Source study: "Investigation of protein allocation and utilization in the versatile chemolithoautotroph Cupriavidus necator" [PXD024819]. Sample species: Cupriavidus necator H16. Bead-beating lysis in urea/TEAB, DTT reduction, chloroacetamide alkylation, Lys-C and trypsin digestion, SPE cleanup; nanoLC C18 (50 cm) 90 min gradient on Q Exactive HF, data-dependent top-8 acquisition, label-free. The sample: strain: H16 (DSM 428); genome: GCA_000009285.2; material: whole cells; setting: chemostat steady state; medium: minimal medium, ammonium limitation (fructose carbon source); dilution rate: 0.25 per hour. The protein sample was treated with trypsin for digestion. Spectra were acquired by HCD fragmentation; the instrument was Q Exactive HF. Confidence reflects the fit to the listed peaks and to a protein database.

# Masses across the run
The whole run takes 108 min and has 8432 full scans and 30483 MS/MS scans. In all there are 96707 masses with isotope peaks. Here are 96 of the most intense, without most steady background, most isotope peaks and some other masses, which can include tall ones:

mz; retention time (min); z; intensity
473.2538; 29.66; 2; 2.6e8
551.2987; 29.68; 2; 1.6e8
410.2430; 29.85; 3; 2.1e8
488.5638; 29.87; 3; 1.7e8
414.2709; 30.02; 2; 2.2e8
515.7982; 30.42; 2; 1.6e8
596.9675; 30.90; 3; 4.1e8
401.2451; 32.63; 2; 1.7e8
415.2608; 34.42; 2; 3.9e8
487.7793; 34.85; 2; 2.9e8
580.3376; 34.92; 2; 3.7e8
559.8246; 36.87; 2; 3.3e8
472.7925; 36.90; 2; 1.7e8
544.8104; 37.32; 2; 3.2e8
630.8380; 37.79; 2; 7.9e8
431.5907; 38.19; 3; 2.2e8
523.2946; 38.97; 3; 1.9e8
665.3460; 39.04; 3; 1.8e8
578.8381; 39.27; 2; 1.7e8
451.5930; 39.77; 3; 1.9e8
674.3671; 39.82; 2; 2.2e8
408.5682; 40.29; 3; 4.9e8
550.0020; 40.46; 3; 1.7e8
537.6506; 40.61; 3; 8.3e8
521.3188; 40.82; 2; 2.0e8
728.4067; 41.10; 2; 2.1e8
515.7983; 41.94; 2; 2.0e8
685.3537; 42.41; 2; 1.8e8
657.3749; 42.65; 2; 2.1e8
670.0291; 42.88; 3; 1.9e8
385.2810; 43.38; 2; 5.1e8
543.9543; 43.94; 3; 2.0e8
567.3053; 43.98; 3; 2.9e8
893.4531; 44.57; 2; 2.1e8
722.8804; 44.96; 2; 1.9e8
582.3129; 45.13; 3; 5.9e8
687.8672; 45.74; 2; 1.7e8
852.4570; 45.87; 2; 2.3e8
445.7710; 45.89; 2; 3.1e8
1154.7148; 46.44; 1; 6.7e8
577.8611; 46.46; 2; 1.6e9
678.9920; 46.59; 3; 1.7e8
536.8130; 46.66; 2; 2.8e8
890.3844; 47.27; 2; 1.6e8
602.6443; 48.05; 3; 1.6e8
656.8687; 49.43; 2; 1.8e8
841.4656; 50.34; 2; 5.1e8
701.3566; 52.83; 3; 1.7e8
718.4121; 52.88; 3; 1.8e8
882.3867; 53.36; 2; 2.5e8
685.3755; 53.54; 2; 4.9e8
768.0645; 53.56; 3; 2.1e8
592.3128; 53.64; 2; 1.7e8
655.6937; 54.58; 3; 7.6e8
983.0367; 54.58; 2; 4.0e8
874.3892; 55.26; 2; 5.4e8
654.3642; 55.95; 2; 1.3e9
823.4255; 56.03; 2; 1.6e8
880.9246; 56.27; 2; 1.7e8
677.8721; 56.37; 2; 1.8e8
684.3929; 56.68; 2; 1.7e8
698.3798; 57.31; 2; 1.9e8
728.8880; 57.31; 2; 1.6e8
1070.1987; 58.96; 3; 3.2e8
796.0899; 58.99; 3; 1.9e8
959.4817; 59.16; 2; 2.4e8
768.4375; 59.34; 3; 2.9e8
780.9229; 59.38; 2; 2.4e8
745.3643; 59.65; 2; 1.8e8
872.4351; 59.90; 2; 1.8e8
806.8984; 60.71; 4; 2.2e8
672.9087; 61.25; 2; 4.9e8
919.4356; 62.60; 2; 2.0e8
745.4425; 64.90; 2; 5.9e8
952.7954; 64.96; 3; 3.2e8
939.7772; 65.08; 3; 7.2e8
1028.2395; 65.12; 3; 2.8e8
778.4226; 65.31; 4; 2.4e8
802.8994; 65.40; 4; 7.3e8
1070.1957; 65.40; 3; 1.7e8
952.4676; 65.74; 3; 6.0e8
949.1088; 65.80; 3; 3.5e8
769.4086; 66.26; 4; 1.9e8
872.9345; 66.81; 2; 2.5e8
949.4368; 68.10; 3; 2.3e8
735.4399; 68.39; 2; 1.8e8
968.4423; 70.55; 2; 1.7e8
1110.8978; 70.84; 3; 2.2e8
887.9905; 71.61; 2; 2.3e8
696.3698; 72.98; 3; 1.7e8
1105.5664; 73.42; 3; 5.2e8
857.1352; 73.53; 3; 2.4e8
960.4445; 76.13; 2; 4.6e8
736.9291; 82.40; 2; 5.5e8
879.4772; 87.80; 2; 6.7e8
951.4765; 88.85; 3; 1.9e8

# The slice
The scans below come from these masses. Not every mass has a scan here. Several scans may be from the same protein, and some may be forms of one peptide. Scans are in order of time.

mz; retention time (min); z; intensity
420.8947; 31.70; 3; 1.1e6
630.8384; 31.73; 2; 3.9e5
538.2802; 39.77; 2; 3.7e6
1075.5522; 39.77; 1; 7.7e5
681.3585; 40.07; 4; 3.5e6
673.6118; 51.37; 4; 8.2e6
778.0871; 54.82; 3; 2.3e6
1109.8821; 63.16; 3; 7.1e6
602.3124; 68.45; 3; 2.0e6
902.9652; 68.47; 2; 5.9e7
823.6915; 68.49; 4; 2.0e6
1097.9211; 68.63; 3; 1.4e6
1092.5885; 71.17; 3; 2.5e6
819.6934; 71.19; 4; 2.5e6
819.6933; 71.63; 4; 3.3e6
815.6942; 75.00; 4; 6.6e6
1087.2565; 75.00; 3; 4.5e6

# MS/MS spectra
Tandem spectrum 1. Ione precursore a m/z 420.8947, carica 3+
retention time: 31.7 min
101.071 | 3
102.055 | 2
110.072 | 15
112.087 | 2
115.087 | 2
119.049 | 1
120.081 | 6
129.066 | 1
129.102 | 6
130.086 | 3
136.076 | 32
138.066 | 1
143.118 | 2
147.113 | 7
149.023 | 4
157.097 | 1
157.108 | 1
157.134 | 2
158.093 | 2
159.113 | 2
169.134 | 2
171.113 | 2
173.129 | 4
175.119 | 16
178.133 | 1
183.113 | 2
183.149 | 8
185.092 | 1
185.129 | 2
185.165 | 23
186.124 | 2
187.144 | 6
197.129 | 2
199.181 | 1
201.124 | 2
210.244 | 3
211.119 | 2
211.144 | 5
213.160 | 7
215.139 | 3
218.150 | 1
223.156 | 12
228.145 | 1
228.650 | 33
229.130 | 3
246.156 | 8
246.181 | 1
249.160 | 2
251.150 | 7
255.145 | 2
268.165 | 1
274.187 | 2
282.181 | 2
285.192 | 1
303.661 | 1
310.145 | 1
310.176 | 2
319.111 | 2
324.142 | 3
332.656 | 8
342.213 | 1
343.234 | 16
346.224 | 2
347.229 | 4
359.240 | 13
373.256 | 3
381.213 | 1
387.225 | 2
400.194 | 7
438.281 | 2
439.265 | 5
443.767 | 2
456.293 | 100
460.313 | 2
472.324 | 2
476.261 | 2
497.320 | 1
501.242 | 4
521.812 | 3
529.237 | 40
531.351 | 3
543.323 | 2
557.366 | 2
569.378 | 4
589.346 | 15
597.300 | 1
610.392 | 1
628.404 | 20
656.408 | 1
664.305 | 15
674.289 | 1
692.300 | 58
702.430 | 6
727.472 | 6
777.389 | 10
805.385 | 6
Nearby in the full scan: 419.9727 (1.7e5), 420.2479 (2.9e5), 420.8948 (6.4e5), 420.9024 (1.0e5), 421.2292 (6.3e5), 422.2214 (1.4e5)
Best candidate: ARGDEYLPLAR - firm
From: Phosphogluconate dehydratase (edd1, Q0KCF2)
Explained peaks: 102.055: imm E; 112.087: imm R-NH3; 136.076: imm Y; 157.108: y1-H2O; 157.134: internal LA-CO; 158.093: y1-NH3; 175.119: y1; 183.149: internal LP-CO; 185.129: internal LA; 211.119: b2-NH3; 211.144: internal LP; 228.145: b2; 228.650: y4++; 229.130: y2-NH3; 246.156: y2; 282.181: internal PLA; 285.192: y5++; 342.213: y3-NH3; 359.240: y3; 400.194: b4; 438.281: y4-H2O; 439.265: y4-NH3; 456.293: y4; 501.242: a5; 529.237: b5; 569.378: y5; 664.305: a6; 674.289: b6-H2O; 692.300: b6; 777.389: a7; 805.385: b7

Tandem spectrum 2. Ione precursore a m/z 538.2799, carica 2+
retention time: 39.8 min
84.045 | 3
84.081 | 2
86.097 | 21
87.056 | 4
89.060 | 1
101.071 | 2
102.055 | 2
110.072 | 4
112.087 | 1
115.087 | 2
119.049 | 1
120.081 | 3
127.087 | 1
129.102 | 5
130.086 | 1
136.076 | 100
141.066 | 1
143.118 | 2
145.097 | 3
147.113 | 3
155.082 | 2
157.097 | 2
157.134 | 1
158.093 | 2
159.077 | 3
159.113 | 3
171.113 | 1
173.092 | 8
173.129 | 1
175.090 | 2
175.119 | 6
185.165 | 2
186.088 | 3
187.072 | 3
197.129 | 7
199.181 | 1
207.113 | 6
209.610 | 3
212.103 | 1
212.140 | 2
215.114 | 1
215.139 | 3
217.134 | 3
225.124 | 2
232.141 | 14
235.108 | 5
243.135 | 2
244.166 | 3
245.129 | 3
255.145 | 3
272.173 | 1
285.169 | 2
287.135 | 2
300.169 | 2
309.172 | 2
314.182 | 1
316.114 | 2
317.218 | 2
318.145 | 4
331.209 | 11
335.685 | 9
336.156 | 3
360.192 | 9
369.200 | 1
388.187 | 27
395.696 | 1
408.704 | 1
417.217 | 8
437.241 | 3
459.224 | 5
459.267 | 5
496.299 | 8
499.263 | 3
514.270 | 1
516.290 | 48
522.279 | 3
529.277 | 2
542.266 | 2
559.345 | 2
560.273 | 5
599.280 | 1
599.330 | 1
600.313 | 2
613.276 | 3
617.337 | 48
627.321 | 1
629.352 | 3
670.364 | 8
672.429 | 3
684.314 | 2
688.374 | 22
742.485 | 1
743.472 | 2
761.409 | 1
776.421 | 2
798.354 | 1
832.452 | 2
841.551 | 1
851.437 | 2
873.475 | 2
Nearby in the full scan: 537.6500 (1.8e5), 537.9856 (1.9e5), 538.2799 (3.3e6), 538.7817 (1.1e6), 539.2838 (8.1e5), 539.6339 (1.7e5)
Best candidate: [-17.0265]-QLYATGQVGR - firm
From: Phosphogluconate dehydratase (edd1, Q0KCF2)
Explained peaks: 84.045: a1; 86.097: imm L/I; 101.071: imm Q; 112.087: imm R-NH3; 129.102: internal VG-CO; 136.076: imm Y; 141.066: internal TG-H2O; 145.097: internal AT-CO; 155.082: internal AT-H2O; 157.097: internal VG; 158.093: y1-NH3; 159.077: internal TG; 173.092: internal AT; 175.119: y1; 186.088: internal GQ; 197.129: a2; 207.113: b2-H2O; 215.114: y2-NH3; 225.124: b2; 232.141: y2; 235.108: internal YA; 287.135: internal TGQ; 300.169: y6-H2O++; 309.172: y6++; 314.182: y3-NH3; 318.145: internal YAT-H2O; 331.209: y3; 335.685: y7-H2O++; 336.156: internal YAT; 360.192: a3; 388.187: b3; 417.217: y8-H2O++; 459.224: b4; 459.267: y4; 499.263: y5-NH3; 516.290: y5; 529.277: parent-H2O++; 542.266: b5-H2O; 560.273: b5; 599.280: b6-H2O; 599.330: y6-H2O; 600.313: y6-NH3; 617.337: y6; 670.364: y7-H2O; 688.374: y7; 851.437: y8

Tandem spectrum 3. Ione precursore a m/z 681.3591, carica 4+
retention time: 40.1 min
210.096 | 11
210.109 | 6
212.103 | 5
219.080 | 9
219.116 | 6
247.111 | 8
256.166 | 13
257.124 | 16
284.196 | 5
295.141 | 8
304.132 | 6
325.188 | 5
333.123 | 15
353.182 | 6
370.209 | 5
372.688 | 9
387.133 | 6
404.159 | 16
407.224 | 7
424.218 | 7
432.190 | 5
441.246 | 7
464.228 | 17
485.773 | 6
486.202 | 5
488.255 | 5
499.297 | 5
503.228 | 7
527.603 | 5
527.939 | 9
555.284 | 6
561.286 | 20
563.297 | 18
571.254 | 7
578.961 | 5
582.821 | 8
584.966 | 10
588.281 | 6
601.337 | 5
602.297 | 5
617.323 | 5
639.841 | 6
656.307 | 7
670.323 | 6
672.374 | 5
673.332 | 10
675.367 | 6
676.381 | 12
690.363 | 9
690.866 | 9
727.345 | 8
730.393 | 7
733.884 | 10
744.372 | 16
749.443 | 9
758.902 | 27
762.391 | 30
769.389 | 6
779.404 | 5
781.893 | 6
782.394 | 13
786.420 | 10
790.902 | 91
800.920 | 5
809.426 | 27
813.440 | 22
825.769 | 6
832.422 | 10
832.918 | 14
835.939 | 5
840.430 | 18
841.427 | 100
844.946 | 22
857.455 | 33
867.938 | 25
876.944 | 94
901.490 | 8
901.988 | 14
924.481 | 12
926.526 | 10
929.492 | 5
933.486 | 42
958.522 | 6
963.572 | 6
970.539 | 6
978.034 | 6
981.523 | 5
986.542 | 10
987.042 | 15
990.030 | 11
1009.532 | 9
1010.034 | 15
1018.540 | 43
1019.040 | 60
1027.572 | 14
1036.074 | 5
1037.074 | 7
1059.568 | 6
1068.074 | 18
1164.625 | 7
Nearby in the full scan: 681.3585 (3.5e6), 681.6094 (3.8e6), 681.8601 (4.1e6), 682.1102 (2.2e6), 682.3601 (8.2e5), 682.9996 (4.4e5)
Best candidate: AIANAM[+15.9949]VGLLATGGSTNHTIHLVAM[+15.9949]AR - firm
From: Phosphogluconate dehydratase (edd1, Q0KCF2)
Explained peaks: 219.080: internal AM[+15.9949]; 219.116: internal M[+15.9949]V-CO; 247.111: internal M[+15.9949]V; 256.166: b3; 257.124: internal ANA; 284.196: internal GLL; 304.132: internal M[+15.9949]VG; 333.123: internal NAM[+15.9949]; 353.182: b4-NH3; 370.209: b4; 404.159: internal ANAM[+15.9949]; 407.224: y7++; 424.218: b5-NH3; 432.190: internal NAM[+15.9949]V; 441.246: b5; 464.228: y4; 499.297: y5-CH4SO; 527.603: y15+++; 527.939: y15+++ isotope; 561.286: y16+++; 563.297: y5; 571.254: b6-NH3; 582.821: y10++; 584.966: y17+++; 588.281: b6; 639.841: y11++; 670.323: b7-NH3; 676.381: y6; 690.363: y12++; 690.866: y12++ isotope; 727.345: b8-NH3; 730.393: y14-CH4SO++; 733.884: y13++; 744.372: b8; 749.443: y7-CH4SO; 758.902: y15-CH4SO++; 762.391: y14++; 781.893: y15-H2O++; 782.394: y15-NH3++; 790.902: y15++; 809.426: y16-CH4SO++; 813.440: y7; 832.422: y16-H2O++; 832.918: y16-NH3++; 840.430: b9-NH3; 841.427: y16++; 844.946: y17-CH4SO++; 857.455: b9; 867.938: y17-H2O++; 876.944: y17++; 901.490: y18-CH4SO++; 901.988: y18-CH4SO++ isotope; 924.481: y18-H2O++; 926.526: y8; 933.486: y18++; 963.572: y9-CH4SO; 970.539: b10; 981.523: y19-NH3++; 986.542: y20-CH4SO++; 987.042: y20-CH4SO++ isotope; 990.030: y19++; 1009.532: y20-H2O++; 1010.034: y20-NH3++; 1018.540: y20++; 1019.040: y20++ isotope; 1027.572: y9; 1036.074: y21-CH4SO++; 1059.568: y21-NH3++; 1068.074: y21++; 1164.625: y10

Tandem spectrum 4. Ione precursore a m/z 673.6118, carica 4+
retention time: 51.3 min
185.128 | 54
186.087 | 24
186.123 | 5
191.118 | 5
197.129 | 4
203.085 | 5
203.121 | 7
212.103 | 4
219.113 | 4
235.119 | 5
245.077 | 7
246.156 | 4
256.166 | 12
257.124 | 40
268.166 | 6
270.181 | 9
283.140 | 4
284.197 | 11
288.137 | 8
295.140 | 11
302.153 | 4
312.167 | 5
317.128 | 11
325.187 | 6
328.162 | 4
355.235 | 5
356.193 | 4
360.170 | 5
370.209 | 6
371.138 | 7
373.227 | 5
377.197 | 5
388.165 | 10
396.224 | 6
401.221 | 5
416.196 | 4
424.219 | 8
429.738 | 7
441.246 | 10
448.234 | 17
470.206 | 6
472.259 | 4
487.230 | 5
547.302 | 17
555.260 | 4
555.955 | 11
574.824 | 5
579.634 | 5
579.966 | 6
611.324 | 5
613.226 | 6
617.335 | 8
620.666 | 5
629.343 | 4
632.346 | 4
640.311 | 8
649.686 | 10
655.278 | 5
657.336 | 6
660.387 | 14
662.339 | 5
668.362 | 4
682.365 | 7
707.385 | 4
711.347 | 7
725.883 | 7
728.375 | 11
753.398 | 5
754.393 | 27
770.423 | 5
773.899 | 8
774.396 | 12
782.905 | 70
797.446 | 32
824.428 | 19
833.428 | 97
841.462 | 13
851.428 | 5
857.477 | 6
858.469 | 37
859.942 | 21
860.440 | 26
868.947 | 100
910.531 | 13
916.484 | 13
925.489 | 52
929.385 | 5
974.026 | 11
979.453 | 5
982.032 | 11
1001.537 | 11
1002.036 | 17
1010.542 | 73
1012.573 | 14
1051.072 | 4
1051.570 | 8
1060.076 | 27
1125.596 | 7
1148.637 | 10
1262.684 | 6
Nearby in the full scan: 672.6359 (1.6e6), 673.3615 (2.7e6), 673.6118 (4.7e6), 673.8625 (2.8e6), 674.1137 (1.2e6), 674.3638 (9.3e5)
Best candidate: AIANAMVGLLATGGSTNHTIHLVAMAR as its M+1 isotope - firm
From: Phosphogluconate dehydratase (edd1, Q0KCF2)
Explained peaks: 185.128: b2; 186.087: internal AN; 203.085: internal AM; 246.156: y2; 256.166: b3; 257.124: internal ANA; 270.181: internal VGL; 284.197: internal GLL; 288.137: internal MVG; 302.153: internal AMV; 317.128: internal NAM; 355.235: internal GLLA; 360.170: y3-NH3; 370.209: b4; 377.197: y3; 388.165: internal ANAM; 401.221: internal MVGL; 416.196: internal NAMV; 424.219: b5-NH3; 441.246: b5; 448.234: y4; 547.302: y5; 555.260: b6-NH3; 555.955: y16+++; 574.824: y10++; 579.634: y17+++; 579.966: y17+++ isotope; 617.335: y18+++; 660.387: y6; 682.365: y12++; 711.347: b8-NH3; 725.883: y13++; 728.375: b8; 754.393: y14++; 773.899: y15-H2O++; 774.396: y15-NH3++; 782.905: y15++; 797.446: y7; 824.428: b9-NH3; 833.428: y16++; 841.462: b9; 859.942: y17-H2O++; 860.440: y17-NH3++; 868.947: y17++; 910.531: y8; 916.484: y18-H2O++; 925.489: y18++; 982.032: y19++; 1001.537: y20-H2O++; 1002.036: y20-NH3++; 1010.542: y20++; 1051.072: y21-H2O++; 1051.570: y21-NH3++; 1060.076: y21++; 1125.596: y22++; 1148.637: y10; 1262.684: y11

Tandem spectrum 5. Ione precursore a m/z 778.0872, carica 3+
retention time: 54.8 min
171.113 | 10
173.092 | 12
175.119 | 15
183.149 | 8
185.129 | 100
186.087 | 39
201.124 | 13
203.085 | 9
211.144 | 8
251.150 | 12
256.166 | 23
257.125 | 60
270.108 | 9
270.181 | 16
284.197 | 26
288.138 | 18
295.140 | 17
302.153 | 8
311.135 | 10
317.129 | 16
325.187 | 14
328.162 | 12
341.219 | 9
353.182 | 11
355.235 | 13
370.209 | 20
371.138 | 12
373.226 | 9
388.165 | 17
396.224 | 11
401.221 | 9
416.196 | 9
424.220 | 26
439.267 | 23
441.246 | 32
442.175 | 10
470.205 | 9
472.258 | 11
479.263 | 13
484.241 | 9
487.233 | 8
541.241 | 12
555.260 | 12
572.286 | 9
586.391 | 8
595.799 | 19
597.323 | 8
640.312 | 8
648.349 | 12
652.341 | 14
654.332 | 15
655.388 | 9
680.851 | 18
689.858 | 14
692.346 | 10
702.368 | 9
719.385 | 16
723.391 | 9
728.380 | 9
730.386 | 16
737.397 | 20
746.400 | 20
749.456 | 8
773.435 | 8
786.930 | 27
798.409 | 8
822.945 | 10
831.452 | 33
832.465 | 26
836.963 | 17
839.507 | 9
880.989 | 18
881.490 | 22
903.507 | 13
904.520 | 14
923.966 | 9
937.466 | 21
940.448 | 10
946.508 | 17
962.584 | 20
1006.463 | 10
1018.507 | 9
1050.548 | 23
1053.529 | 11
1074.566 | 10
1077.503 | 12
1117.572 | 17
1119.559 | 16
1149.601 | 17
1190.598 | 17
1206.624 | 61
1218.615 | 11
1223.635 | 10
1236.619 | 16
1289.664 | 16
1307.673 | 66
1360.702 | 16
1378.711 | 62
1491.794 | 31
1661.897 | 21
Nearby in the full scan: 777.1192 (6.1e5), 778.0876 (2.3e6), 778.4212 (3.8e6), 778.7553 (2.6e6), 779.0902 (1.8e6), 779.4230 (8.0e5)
Relative to scan 3, this peptide measures about 390.17 Da lighter. Recurring here: that scan's b3, b4 and b5.
Best candidate: AIANAMVGLLATGGSTNHTIHLVA - firm
From: Phosphogluconate dehydratase (edd1, Q0KCF2)
Explained peaks: 171.113: y2-H2O; 173.092: internal AT; 185.129: b2; 186.087: internal AN; 203.085: internal AM; 251.150: internal IH; 256.166: b3; 257.125: internal ANA; 270.181: internal VGL; 284.197: y3-H2O; 288.138: internal MVG; 302.153: internal AMV; 317.129: internal NAM; 353.182: b4-NH3; 355.235: internal GLLA; 370.209: b4; 388.165: internal ANAM; 401.221: internal MVGL; 416.196: internal NAMV; 424.220: b5-NH3; 439.267: y4; 441.246: b5; 555.260: b6-NH3; 572.286: b6; 680.851: y14-H2O++; 689.858: y14++; 728.380: b8; 737.397: y15-H2O++; 746.400: y15++; 822.945: y17-NH3++; 831.452: y17++; 880.989: y18++; 881.490: y18++ isotope; 946.508: y19++; 1074.566: y22++; 1149.601: y11; 1206.624: y12; 1223.635: b14-NH3; 1289.664: y13-H2O; 1307.673: y13; 1360.702: y14-H2O; 1378.711: y14; 1491.794: y15; 1661.897: y17

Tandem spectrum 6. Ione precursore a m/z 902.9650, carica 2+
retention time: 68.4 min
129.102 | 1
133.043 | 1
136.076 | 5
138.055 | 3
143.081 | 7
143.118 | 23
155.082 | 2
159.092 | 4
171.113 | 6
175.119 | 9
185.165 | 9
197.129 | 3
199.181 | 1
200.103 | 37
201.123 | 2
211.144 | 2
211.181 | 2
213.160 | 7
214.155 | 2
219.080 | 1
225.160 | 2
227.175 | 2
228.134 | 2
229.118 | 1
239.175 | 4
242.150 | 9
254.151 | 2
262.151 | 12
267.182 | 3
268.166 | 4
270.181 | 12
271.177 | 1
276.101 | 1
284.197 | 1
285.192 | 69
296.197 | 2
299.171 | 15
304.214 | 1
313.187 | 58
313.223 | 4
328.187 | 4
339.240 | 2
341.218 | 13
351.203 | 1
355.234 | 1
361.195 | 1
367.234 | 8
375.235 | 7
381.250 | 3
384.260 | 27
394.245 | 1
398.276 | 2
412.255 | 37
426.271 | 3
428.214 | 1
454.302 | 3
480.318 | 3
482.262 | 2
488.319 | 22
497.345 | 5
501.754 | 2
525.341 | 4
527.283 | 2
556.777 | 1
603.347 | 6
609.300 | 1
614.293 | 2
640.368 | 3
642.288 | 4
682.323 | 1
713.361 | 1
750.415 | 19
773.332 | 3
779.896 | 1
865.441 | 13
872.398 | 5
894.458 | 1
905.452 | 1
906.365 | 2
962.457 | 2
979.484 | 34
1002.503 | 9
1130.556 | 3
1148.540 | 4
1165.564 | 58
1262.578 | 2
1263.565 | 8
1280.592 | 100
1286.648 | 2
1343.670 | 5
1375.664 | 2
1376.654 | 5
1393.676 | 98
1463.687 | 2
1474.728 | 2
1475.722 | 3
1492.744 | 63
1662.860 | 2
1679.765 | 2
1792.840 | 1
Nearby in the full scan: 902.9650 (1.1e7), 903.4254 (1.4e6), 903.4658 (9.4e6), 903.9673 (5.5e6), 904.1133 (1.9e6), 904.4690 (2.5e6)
Best candidate: AAGIVIDWNDFDLLSR - firm
From: Phosphogluconate dehydratase (edd1, Q0KCF2)
Explained peaks: 143.081: b2; 143.118: internal GI-CO; 159.092: imm W; 171.113: internal GI; 175.119: y1; 185.165: internal IV-CO; 199.181: internal LL-CO; 200.103: b3; 201.123: internal LS; 213.160: internal IV; 227.175: internal LL; 229.118: internal ID; 242.150: internal AGI; 262.151: y2; 270.181: internal GIV; 285.192: a4; 313.187: b4; 328.187: internal VID; 341.218: internal AGIV; 375.235: y3; 384.260: a5; 394.245: b5-H2O; 412.255: b5; 488.319: y4; 497.345: a6; 525.341: b6; 603.347: y5; 640.368: b7; 750.415: y6; 865.441: y7; 894.458: parent-NH3++; 962.457: y8-NH3; 979.484: y8; 1148.540: y9-NH3; 1165.564: y9; 1262.578: y10-H2O; 1263.565: y10-NH3; 1280.592: y10; 1375.664: y11-H2O; 1376.654: y11-NH3; 1393.676: y11; 1474.728: y12-H2O; 1475.722: y12-NH3; 1492.744: y12; 1662.860: y14

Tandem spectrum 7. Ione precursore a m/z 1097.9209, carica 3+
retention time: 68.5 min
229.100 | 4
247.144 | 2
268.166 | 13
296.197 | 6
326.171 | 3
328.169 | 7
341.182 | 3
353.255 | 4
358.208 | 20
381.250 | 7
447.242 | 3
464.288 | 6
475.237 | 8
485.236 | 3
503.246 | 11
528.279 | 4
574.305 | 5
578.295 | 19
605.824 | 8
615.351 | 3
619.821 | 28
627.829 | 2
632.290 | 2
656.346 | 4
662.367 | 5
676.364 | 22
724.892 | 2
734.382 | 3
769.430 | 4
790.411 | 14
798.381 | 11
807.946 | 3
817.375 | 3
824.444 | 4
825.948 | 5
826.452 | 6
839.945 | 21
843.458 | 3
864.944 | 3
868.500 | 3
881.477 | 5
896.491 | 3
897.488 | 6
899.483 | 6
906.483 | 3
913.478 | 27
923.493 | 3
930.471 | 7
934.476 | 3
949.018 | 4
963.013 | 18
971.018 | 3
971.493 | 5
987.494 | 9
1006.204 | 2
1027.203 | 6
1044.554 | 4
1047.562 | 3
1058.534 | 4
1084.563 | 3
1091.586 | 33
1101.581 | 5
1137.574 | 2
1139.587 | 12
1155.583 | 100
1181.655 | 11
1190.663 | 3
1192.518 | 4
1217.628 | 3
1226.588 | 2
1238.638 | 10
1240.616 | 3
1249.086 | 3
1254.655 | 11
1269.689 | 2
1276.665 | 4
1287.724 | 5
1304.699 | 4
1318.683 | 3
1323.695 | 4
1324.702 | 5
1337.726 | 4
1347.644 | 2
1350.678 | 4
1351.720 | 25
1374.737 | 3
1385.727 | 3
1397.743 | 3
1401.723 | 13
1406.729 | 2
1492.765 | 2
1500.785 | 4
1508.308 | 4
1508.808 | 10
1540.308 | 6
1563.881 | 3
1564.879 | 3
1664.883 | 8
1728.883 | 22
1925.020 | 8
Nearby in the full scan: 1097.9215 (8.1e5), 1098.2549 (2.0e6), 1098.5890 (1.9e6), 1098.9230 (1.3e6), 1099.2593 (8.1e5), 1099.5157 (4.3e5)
Best candidate: IVPGLLM[+15.9949]GALQFGHLPMVFVPAGPM[+15.9949]ASGLPNK - good
From: Phosphogluconate dehydratase (edd1, Q0KCF2)
Explained peaks: 268.166: internal PGL; 328.169: internal PMV; 341.182: y3-NH3; 358.208: y3; 381.250: internal PGLL; 475.237: internal PMVF; 574.305: internal PMVFV; 578.295: y12++; 615.351: y6; 627.829: y13++; 864.944: y17++; 868.500: b9; 896.491: b17++; 923.493: y10-CH4SO; 930.471: y9; 987.494: y10; 1027.203: y30+++; 1058.534: y11; 1091.586: y12-CH4SO; 1137.574: y12-H2O; 1155.583: y12; 1181.655: b23++; 1190.663: y13-CH4SO; 1254.655: y13; 1276.665: y25++; 1337.726: y14-CH4SO; 1397.743: y27-H2O++; 1401.723: y14; 1406.729: y27++; 1500.785: y15; 1508.308: y30-CH4SO++; 1508.808: y30-CH4SO++ isotope; 1540.308: y30++; 1563.881: b15; 1564.879: b15 isotope; 1664.883: y17-CH4SO; 1728.883: y17

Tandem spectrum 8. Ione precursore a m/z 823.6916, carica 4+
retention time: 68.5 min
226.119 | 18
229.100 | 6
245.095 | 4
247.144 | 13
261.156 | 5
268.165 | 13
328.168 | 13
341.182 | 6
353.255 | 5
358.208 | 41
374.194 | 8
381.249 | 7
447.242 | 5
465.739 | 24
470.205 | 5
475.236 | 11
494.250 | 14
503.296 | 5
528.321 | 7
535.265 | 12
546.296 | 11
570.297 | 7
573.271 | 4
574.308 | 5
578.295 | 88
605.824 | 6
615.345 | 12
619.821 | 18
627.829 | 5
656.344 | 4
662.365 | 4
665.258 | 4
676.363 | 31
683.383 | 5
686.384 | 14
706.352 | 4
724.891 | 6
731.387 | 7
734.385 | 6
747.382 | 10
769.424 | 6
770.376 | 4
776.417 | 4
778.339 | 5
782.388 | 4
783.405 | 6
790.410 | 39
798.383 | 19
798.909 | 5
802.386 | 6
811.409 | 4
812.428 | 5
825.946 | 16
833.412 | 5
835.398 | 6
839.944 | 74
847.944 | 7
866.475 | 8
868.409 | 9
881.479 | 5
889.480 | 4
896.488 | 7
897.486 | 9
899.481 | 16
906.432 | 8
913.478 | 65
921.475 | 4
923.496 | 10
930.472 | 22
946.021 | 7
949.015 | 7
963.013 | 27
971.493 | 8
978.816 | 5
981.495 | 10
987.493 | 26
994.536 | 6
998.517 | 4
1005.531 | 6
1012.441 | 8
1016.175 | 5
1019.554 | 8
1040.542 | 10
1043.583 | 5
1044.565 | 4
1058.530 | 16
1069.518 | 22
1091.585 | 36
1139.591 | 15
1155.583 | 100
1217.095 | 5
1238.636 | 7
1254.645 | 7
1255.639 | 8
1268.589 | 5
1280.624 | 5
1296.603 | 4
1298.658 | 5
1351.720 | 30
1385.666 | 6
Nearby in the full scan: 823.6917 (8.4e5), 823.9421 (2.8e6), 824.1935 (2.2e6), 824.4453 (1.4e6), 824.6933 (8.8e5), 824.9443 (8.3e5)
Same neutral mass as scan 7, at another charge and at about the same time. Recurring here: scan 7's y6, y9, y10, y11, y12, y12++, y13 and y13++.
Best candidate: IVPGLLM[+15.9949]GALQFGHLPMVFVPAGPM[+15.9949]ASGLPNK - tentative or IVPGLLMGALQFGHLPM[+15.9949]VFVPAGPM[+15.9949]ASGLPNK - speculative
The doubt is over which residue is modified.
From: Phosphogluconate dehydratase (edd1, Q0KCF2)
Explained peaks, taking the likeliest candidate: 226.119: internal PAG; 261.156: y2; 268.165: internal PGL; 328.168: internal PMV; 341.182: y3-NH3; 358.208: y3; 381.249: internal PGLL; 465.739: y9++; 470.205: internal PAGPM[+15.9949]; 475.236: internal PMVF; 494.250: y10++; 546.296: y12-CH4SO++; 573.271: internal PM[+15.9949]ASGL; 574.308: internal PMVFV; 578.295: y12++; 615.345: y6; 627.829: y13++; 686.384: y7; 769.424: y8-CH4SO; 833.412: y8; 866.475: y9-CH4SO; 896.488: b17++; 923.496: y10-CH4SO; 930.472: y9; 946.021: b18++; 981.495: y19-NH3++; 987.493: y10; 994.536: y11-CH4SO; 1019.554: b19++; 1058.530: y11; 1091.585: y12-CH4SO; 1155.583: y12; 1254.645: y13; 1255.639: y13 isotope
Looks chimeric with: FGLNHIEPATLEELAEEMGLTR, 3+, precursor 824.08. Ions: 706.352: y6; 811.409: b7; 835.398: y7; 906.432: y8

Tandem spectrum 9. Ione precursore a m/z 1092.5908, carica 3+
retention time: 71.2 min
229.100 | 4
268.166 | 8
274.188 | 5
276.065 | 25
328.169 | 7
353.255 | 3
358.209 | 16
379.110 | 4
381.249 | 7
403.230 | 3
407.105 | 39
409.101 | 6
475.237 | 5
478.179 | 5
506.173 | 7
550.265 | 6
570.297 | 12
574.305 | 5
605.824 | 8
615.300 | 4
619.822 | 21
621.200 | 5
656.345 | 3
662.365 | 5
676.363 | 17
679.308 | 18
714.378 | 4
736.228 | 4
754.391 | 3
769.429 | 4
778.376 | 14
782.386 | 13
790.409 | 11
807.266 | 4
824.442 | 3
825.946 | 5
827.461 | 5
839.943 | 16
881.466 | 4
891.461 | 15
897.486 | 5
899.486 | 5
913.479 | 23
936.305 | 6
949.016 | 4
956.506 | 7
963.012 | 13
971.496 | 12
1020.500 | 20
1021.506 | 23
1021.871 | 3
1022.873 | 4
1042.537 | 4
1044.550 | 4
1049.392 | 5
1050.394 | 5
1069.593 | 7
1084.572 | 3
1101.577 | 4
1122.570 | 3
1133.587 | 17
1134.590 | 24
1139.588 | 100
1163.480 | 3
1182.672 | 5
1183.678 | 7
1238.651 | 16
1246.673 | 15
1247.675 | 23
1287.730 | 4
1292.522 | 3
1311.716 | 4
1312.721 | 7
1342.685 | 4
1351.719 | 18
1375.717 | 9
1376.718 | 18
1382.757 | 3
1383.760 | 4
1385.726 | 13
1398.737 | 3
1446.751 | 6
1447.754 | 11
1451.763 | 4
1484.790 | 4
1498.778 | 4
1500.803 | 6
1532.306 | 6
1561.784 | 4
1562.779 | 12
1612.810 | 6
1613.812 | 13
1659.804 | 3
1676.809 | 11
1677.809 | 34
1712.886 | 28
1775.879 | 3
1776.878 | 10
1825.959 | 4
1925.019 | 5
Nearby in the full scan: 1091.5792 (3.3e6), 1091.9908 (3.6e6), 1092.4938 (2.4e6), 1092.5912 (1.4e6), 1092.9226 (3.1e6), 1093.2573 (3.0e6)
Relative to scan 7, the neutral mass is about 15.99 Da lighter. The peaks in common include scan 7's y3. Shifted by that mass, divided by the ion's charge: scan 7's y10 to 971.496, y11 to 1042.537, y12 to 1139.588, y12++ to 570.297, y13 to 1238.651.
Best candidate: IVPGLLM[+15.9949]GALQFGHLPMVFVPAGPMASGLPNK - good
From: Phosphogluconate dehydratase (edd1, Q0KCF2)
Explained peaks: 268.166: internal PGL; 328.169: internal PMV; 358.209: y3; 381.249: internal PGLL; 475.237: internal PMVF; 570.297: y12++; 574.305: internal PMVFV; 913.479: y18++; 971.496: y10; 1021.871: y30+++; 1042.537: y11; 1122.570: y12-NH3; 1139.588: y12; 1238.651: y13; 1385.726: y14; 1398.737: y27++; 1446.751: y28-NH3++; 1484.790: y15; 1532.306: y30++; 1712.886: y17; 1825.959: y18

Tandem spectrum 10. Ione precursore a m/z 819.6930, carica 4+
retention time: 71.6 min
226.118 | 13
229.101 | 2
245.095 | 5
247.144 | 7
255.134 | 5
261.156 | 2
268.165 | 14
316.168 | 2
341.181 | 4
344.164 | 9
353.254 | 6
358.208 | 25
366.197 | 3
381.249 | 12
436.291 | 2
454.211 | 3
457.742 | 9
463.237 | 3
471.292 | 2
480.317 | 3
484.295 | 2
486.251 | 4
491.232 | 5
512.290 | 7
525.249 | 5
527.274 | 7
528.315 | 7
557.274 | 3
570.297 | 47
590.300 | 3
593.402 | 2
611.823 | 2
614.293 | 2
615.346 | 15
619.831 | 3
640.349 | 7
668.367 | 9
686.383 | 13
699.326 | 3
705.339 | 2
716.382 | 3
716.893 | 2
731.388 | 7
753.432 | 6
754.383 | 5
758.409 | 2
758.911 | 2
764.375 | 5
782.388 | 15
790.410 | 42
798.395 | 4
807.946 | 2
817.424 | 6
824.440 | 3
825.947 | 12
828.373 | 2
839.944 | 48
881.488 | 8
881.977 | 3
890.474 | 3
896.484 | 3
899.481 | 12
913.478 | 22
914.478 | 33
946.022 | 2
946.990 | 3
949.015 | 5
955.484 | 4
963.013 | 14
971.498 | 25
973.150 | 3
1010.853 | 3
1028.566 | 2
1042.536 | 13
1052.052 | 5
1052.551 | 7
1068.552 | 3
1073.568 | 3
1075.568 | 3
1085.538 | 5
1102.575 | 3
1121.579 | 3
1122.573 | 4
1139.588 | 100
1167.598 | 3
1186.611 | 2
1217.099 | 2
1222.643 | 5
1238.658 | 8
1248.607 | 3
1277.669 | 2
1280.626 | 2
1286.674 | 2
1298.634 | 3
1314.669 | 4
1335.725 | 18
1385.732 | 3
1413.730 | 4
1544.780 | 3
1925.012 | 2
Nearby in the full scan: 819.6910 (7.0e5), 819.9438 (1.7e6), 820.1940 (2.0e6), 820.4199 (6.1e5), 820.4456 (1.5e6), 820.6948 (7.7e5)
The same neutral mass as scan 9, in a different charge state and at about the same time. Recurring here: scan 9's y3, y10, y11, y12, y12++, y13 and y14.
Best candidate: IVPGLLM[+15.9949]GALQFGHLPMVFVPAGPMASGLPNK - fair or IVPGLLMGALQFGHLPM[+15.9949]VFVPAGPMASGLPNK - speculative
The doubt is over which residue is modified.
From: Phosphogluconate dehydratase (edd1, Q0KCF2)
Explained peaks, taking the likeliest candidate: 226.118: internal PAG; 229.101: internal PM; 247.144: internal VF; 261.156: y2; 268.165: internal PGL; 341.181: y3-NH3; 358.208: y3; 381.249: internal PGLL; 454.211: internal PAGPM; 457.742: y9++; 471.292: y4; 480.317: b5; 486.251: y10++; 525.249: internal PAGPMA; 528.315: y5; 557.274: internal PMASGL; 570.297: y12++; 593.402: b6; 615.346: y6; 619.831: y13++; 668.367: y7-H2O; 686.383: y7; 716.893: b14-H2O++; 817.424: y8; 896.484: b17++; 914.478: y9; 946.022: b18++; 971.498: y10; 1042.536: y11; 1121.579: y12-H2O; 1122.573: y12-H2O isotope; 1139.588: y12; 1238.658: y13; 1385.732: y14

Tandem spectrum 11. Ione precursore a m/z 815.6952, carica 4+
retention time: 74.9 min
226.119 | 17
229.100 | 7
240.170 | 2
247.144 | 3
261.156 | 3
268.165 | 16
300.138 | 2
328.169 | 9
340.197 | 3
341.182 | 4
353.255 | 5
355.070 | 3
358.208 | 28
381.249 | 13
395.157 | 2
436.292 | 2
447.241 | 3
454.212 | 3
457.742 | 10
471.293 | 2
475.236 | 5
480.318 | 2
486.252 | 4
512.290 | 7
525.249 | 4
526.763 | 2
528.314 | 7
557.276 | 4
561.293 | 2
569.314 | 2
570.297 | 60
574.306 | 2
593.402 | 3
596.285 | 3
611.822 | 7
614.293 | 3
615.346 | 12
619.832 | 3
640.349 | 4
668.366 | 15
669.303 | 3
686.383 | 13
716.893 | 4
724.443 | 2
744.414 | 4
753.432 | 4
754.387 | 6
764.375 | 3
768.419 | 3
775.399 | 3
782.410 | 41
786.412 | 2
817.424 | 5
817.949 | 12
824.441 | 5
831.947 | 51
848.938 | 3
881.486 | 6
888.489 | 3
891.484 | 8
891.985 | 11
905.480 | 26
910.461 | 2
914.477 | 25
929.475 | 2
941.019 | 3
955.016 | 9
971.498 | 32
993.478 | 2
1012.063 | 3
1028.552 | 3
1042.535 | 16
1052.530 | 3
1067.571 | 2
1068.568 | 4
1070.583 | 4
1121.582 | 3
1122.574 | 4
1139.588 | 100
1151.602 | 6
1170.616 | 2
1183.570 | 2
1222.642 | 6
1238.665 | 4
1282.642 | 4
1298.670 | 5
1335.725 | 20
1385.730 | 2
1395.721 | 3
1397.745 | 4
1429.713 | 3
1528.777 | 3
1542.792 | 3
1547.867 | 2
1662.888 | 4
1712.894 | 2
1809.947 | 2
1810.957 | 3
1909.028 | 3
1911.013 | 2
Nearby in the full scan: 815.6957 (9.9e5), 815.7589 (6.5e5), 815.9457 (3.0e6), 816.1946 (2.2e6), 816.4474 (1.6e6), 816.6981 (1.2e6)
Relative to scan 9, the neutral mass is about 16.00 Da lighter. Shared peaks include that scan's y3, y10, y11, y12, y12++, y13, y14 and y17.
Best candidate: IVPGLLMGALQFGHLPMVFVPAGPMASGLPNK - firm
From: Phosphogluconate dehydratase (edd1, Q0KCF2)
Explained peaks: 226.119: internal PAG; 229.100: internal PM; 247.144: internal VF; 261.156: y2; 268.165: internal PGL; 300.138: internal PMA; 328.169: internal PMV; 340.197: y3-H2O; 341.182: y3-NH3; 358.208: y3; 381.249: internal PGLL; 454.212: internal PAGPM; 457.742: y9++; 471.293: y4; 475.236: internal PMVF; 480.318: b5; 486.252: y10++; 512.290: internal PGLLM; 525.249: internal PAGPMA; 528.314: y5; 557.276: internal PMASGL; 561.293: y12-H2O++; 569.314: internal PGLLMG; 570.297: y12++; 574.306: internal PMVFV; 593.402: b6; 615.346: y6; 619.832: y13++; 668.366: y7-H2O; 686.383: y7; 724.443: b7; 817.424: y8; 888.489: b17++; 914.477: y9; 971.498: y10; 1042.535: y11; 1121.582: y12-H2O; 1139.588: y12; 1238.665: y13; 1385.730: y14; 1547.867: b15; 1712.894: y17

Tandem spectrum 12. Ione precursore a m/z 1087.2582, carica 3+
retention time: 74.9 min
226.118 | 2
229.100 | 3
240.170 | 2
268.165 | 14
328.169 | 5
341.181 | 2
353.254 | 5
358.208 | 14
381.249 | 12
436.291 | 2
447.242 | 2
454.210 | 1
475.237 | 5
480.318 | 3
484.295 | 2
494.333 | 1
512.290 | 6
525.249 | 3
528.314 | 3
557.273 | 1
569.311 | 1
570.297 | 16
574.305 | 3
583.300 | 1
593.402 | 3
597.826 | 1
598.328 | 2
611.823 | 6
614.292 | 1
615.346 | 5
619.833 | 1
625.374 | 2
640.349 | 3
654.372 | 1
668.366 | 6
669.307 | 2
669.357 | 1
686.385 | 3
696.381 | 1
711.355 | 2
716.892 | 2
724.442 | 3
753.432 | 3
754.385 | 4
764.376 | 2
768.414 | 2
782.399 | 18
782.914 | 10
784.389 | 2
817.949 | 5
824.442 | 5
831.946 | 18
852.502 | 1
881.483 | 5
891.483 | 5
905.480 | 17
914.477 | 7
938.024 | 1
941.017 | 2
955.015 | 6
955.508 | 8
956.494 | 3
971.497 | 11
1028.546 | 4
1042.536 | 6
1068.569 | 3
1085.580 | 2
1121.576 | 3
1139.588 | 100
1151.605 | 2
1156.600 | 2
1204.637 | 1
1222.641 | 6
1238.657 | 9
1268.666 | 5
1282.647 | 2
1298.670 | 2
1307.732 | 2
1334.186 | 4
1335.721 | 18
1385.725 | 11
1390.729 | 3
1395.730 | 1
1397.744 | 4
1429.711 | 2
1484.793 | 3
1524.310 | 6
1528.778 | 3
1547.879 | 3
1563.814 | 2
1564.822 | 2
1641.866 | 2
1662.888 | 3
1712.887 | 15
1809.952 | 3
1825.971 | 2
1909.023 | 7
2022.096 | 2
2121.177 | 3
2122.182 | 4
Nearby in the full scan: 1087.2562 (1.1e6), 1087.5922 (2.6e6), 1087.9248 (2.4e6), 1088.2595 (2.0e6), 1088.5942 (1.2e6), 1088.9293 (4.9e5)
The same neutral mass as scan 11, at another charge and at about the same time. Recurring here: scan 11's y10, y11, y12, y12++, y13, y13++, y14 and y17.
Best candidate: IVPGLLMGALQFGHLPMVFVPAGPMASGLPNK - firm
From: Phosphogluconate dehydratase (edd1, Q0KCF2)
Explained peaks: 226.118: internal PAG; 229.100: internal PM; 268.165: internal PGL; 328.169: internal PMV; 341.181: y3-NH3; 358.208: y3; 381.249: internal PGLL; 454.210: internal PAGPM; 475.237: internal PMVF; 480.318: b5; 512.290: internal PGLLM; 525.249: internal PAGPMA; 528.314: y5; 557.273: internal PMASGL; 569.311: internal PGLLMG; 570.297: y12++; 574.305: internal PMVFV; 593.402: b6; 615.346: y6; 619.833: y13++; 669.357: y7-NH3; 686.385: y7; 724.442: b7; 852.502: b9; 914.477: y9; 938.024: b18++; 971.497: y10; 1042.536: y11; 1121.576: y12-H2O; 1139.588: y12; 1204.637: y23++; 1238.657: y13; 1268.666: y25++; 1334.186: y26++; 1385.725: y14; 1390.729: y27++; 1484.793: y15; 1524.310: y30++; 1547.879: b15; 1564.822: y31-H2O++; 1712.887: y17; 1825.971: y18; 2022.096: b19; 2121.177: b20; 2122.182: b20 isotope

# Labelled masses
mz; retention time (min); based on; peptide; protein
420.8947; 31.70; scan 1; ARGDEYLPLAR; edd1
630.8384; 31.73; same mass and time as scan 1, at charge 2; ARGDEYLPLAR; edd1
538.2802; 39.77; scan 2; [-17.0265]-QLYATGQVGR; edd1
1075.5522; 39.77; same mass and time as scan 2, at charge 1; [-17.0265]-QLYATGQVGR; edd1
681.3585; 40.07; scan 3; AIANAM[+15.9949]VGLLATGGSTNHTIHLVAM[+15.9949]AR; edd1
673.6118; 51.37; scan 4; AIANAMVGLLATGGSTNHTIHLVAMAR as its M+1 isotope; edd1
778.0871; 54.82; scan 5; AIANAMVGLLATGGSTNHTIHLVA; edd1
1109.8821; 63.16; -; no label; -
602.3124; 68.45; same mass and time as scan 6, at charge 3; AAGIVIDWNDFDLLSR; edd1
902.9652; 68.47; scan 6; AAGIVIDWNDFDLLSR; edd1
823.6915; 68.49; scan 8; IVPGLLM[+15.9949]GALQFGHLPMVFVPAGPM[+15.9949]ASGLPNK (site uncertain); edd1
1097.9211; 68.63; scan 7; IVPGLLM[+15.9949]GALQFGHLPMVFVPAGPM[+15.9949]ASGLPNK; edd1
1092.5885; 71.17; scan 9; IVPGLLM[+15.9949]GALQFGHLPMVFVPAGPMASGLPNK; edd1
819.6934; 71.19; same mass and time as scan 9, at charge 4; IVPGLLM[+15.9949]GALQFGHLPMVFVPAGPMASGLPNK; edd1
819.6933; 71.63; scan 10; IVPGLLM[+15.9949]GALQFGHLPMVFVPAGPMASGLPNK (site uncertain); edd1
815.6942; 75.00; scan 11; IVPGLLMGALQFGHLPMVFVPAGPMASGLPNK; edd1
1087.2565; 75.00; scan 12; IVPGLLMGALQFGHLPMVFVPAGPMASGLPNK; edd1

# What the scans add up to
- Scans 1, 2, 3, 4, 5, 6, 7, 8, 9, 10, 11 and 12: 6 peptides of Phosphogluconate dehydratase (edd1, Q0KCF2). These scans cover residues 161-192, 199-208, 274-284 and 290-332 of its 631 residues.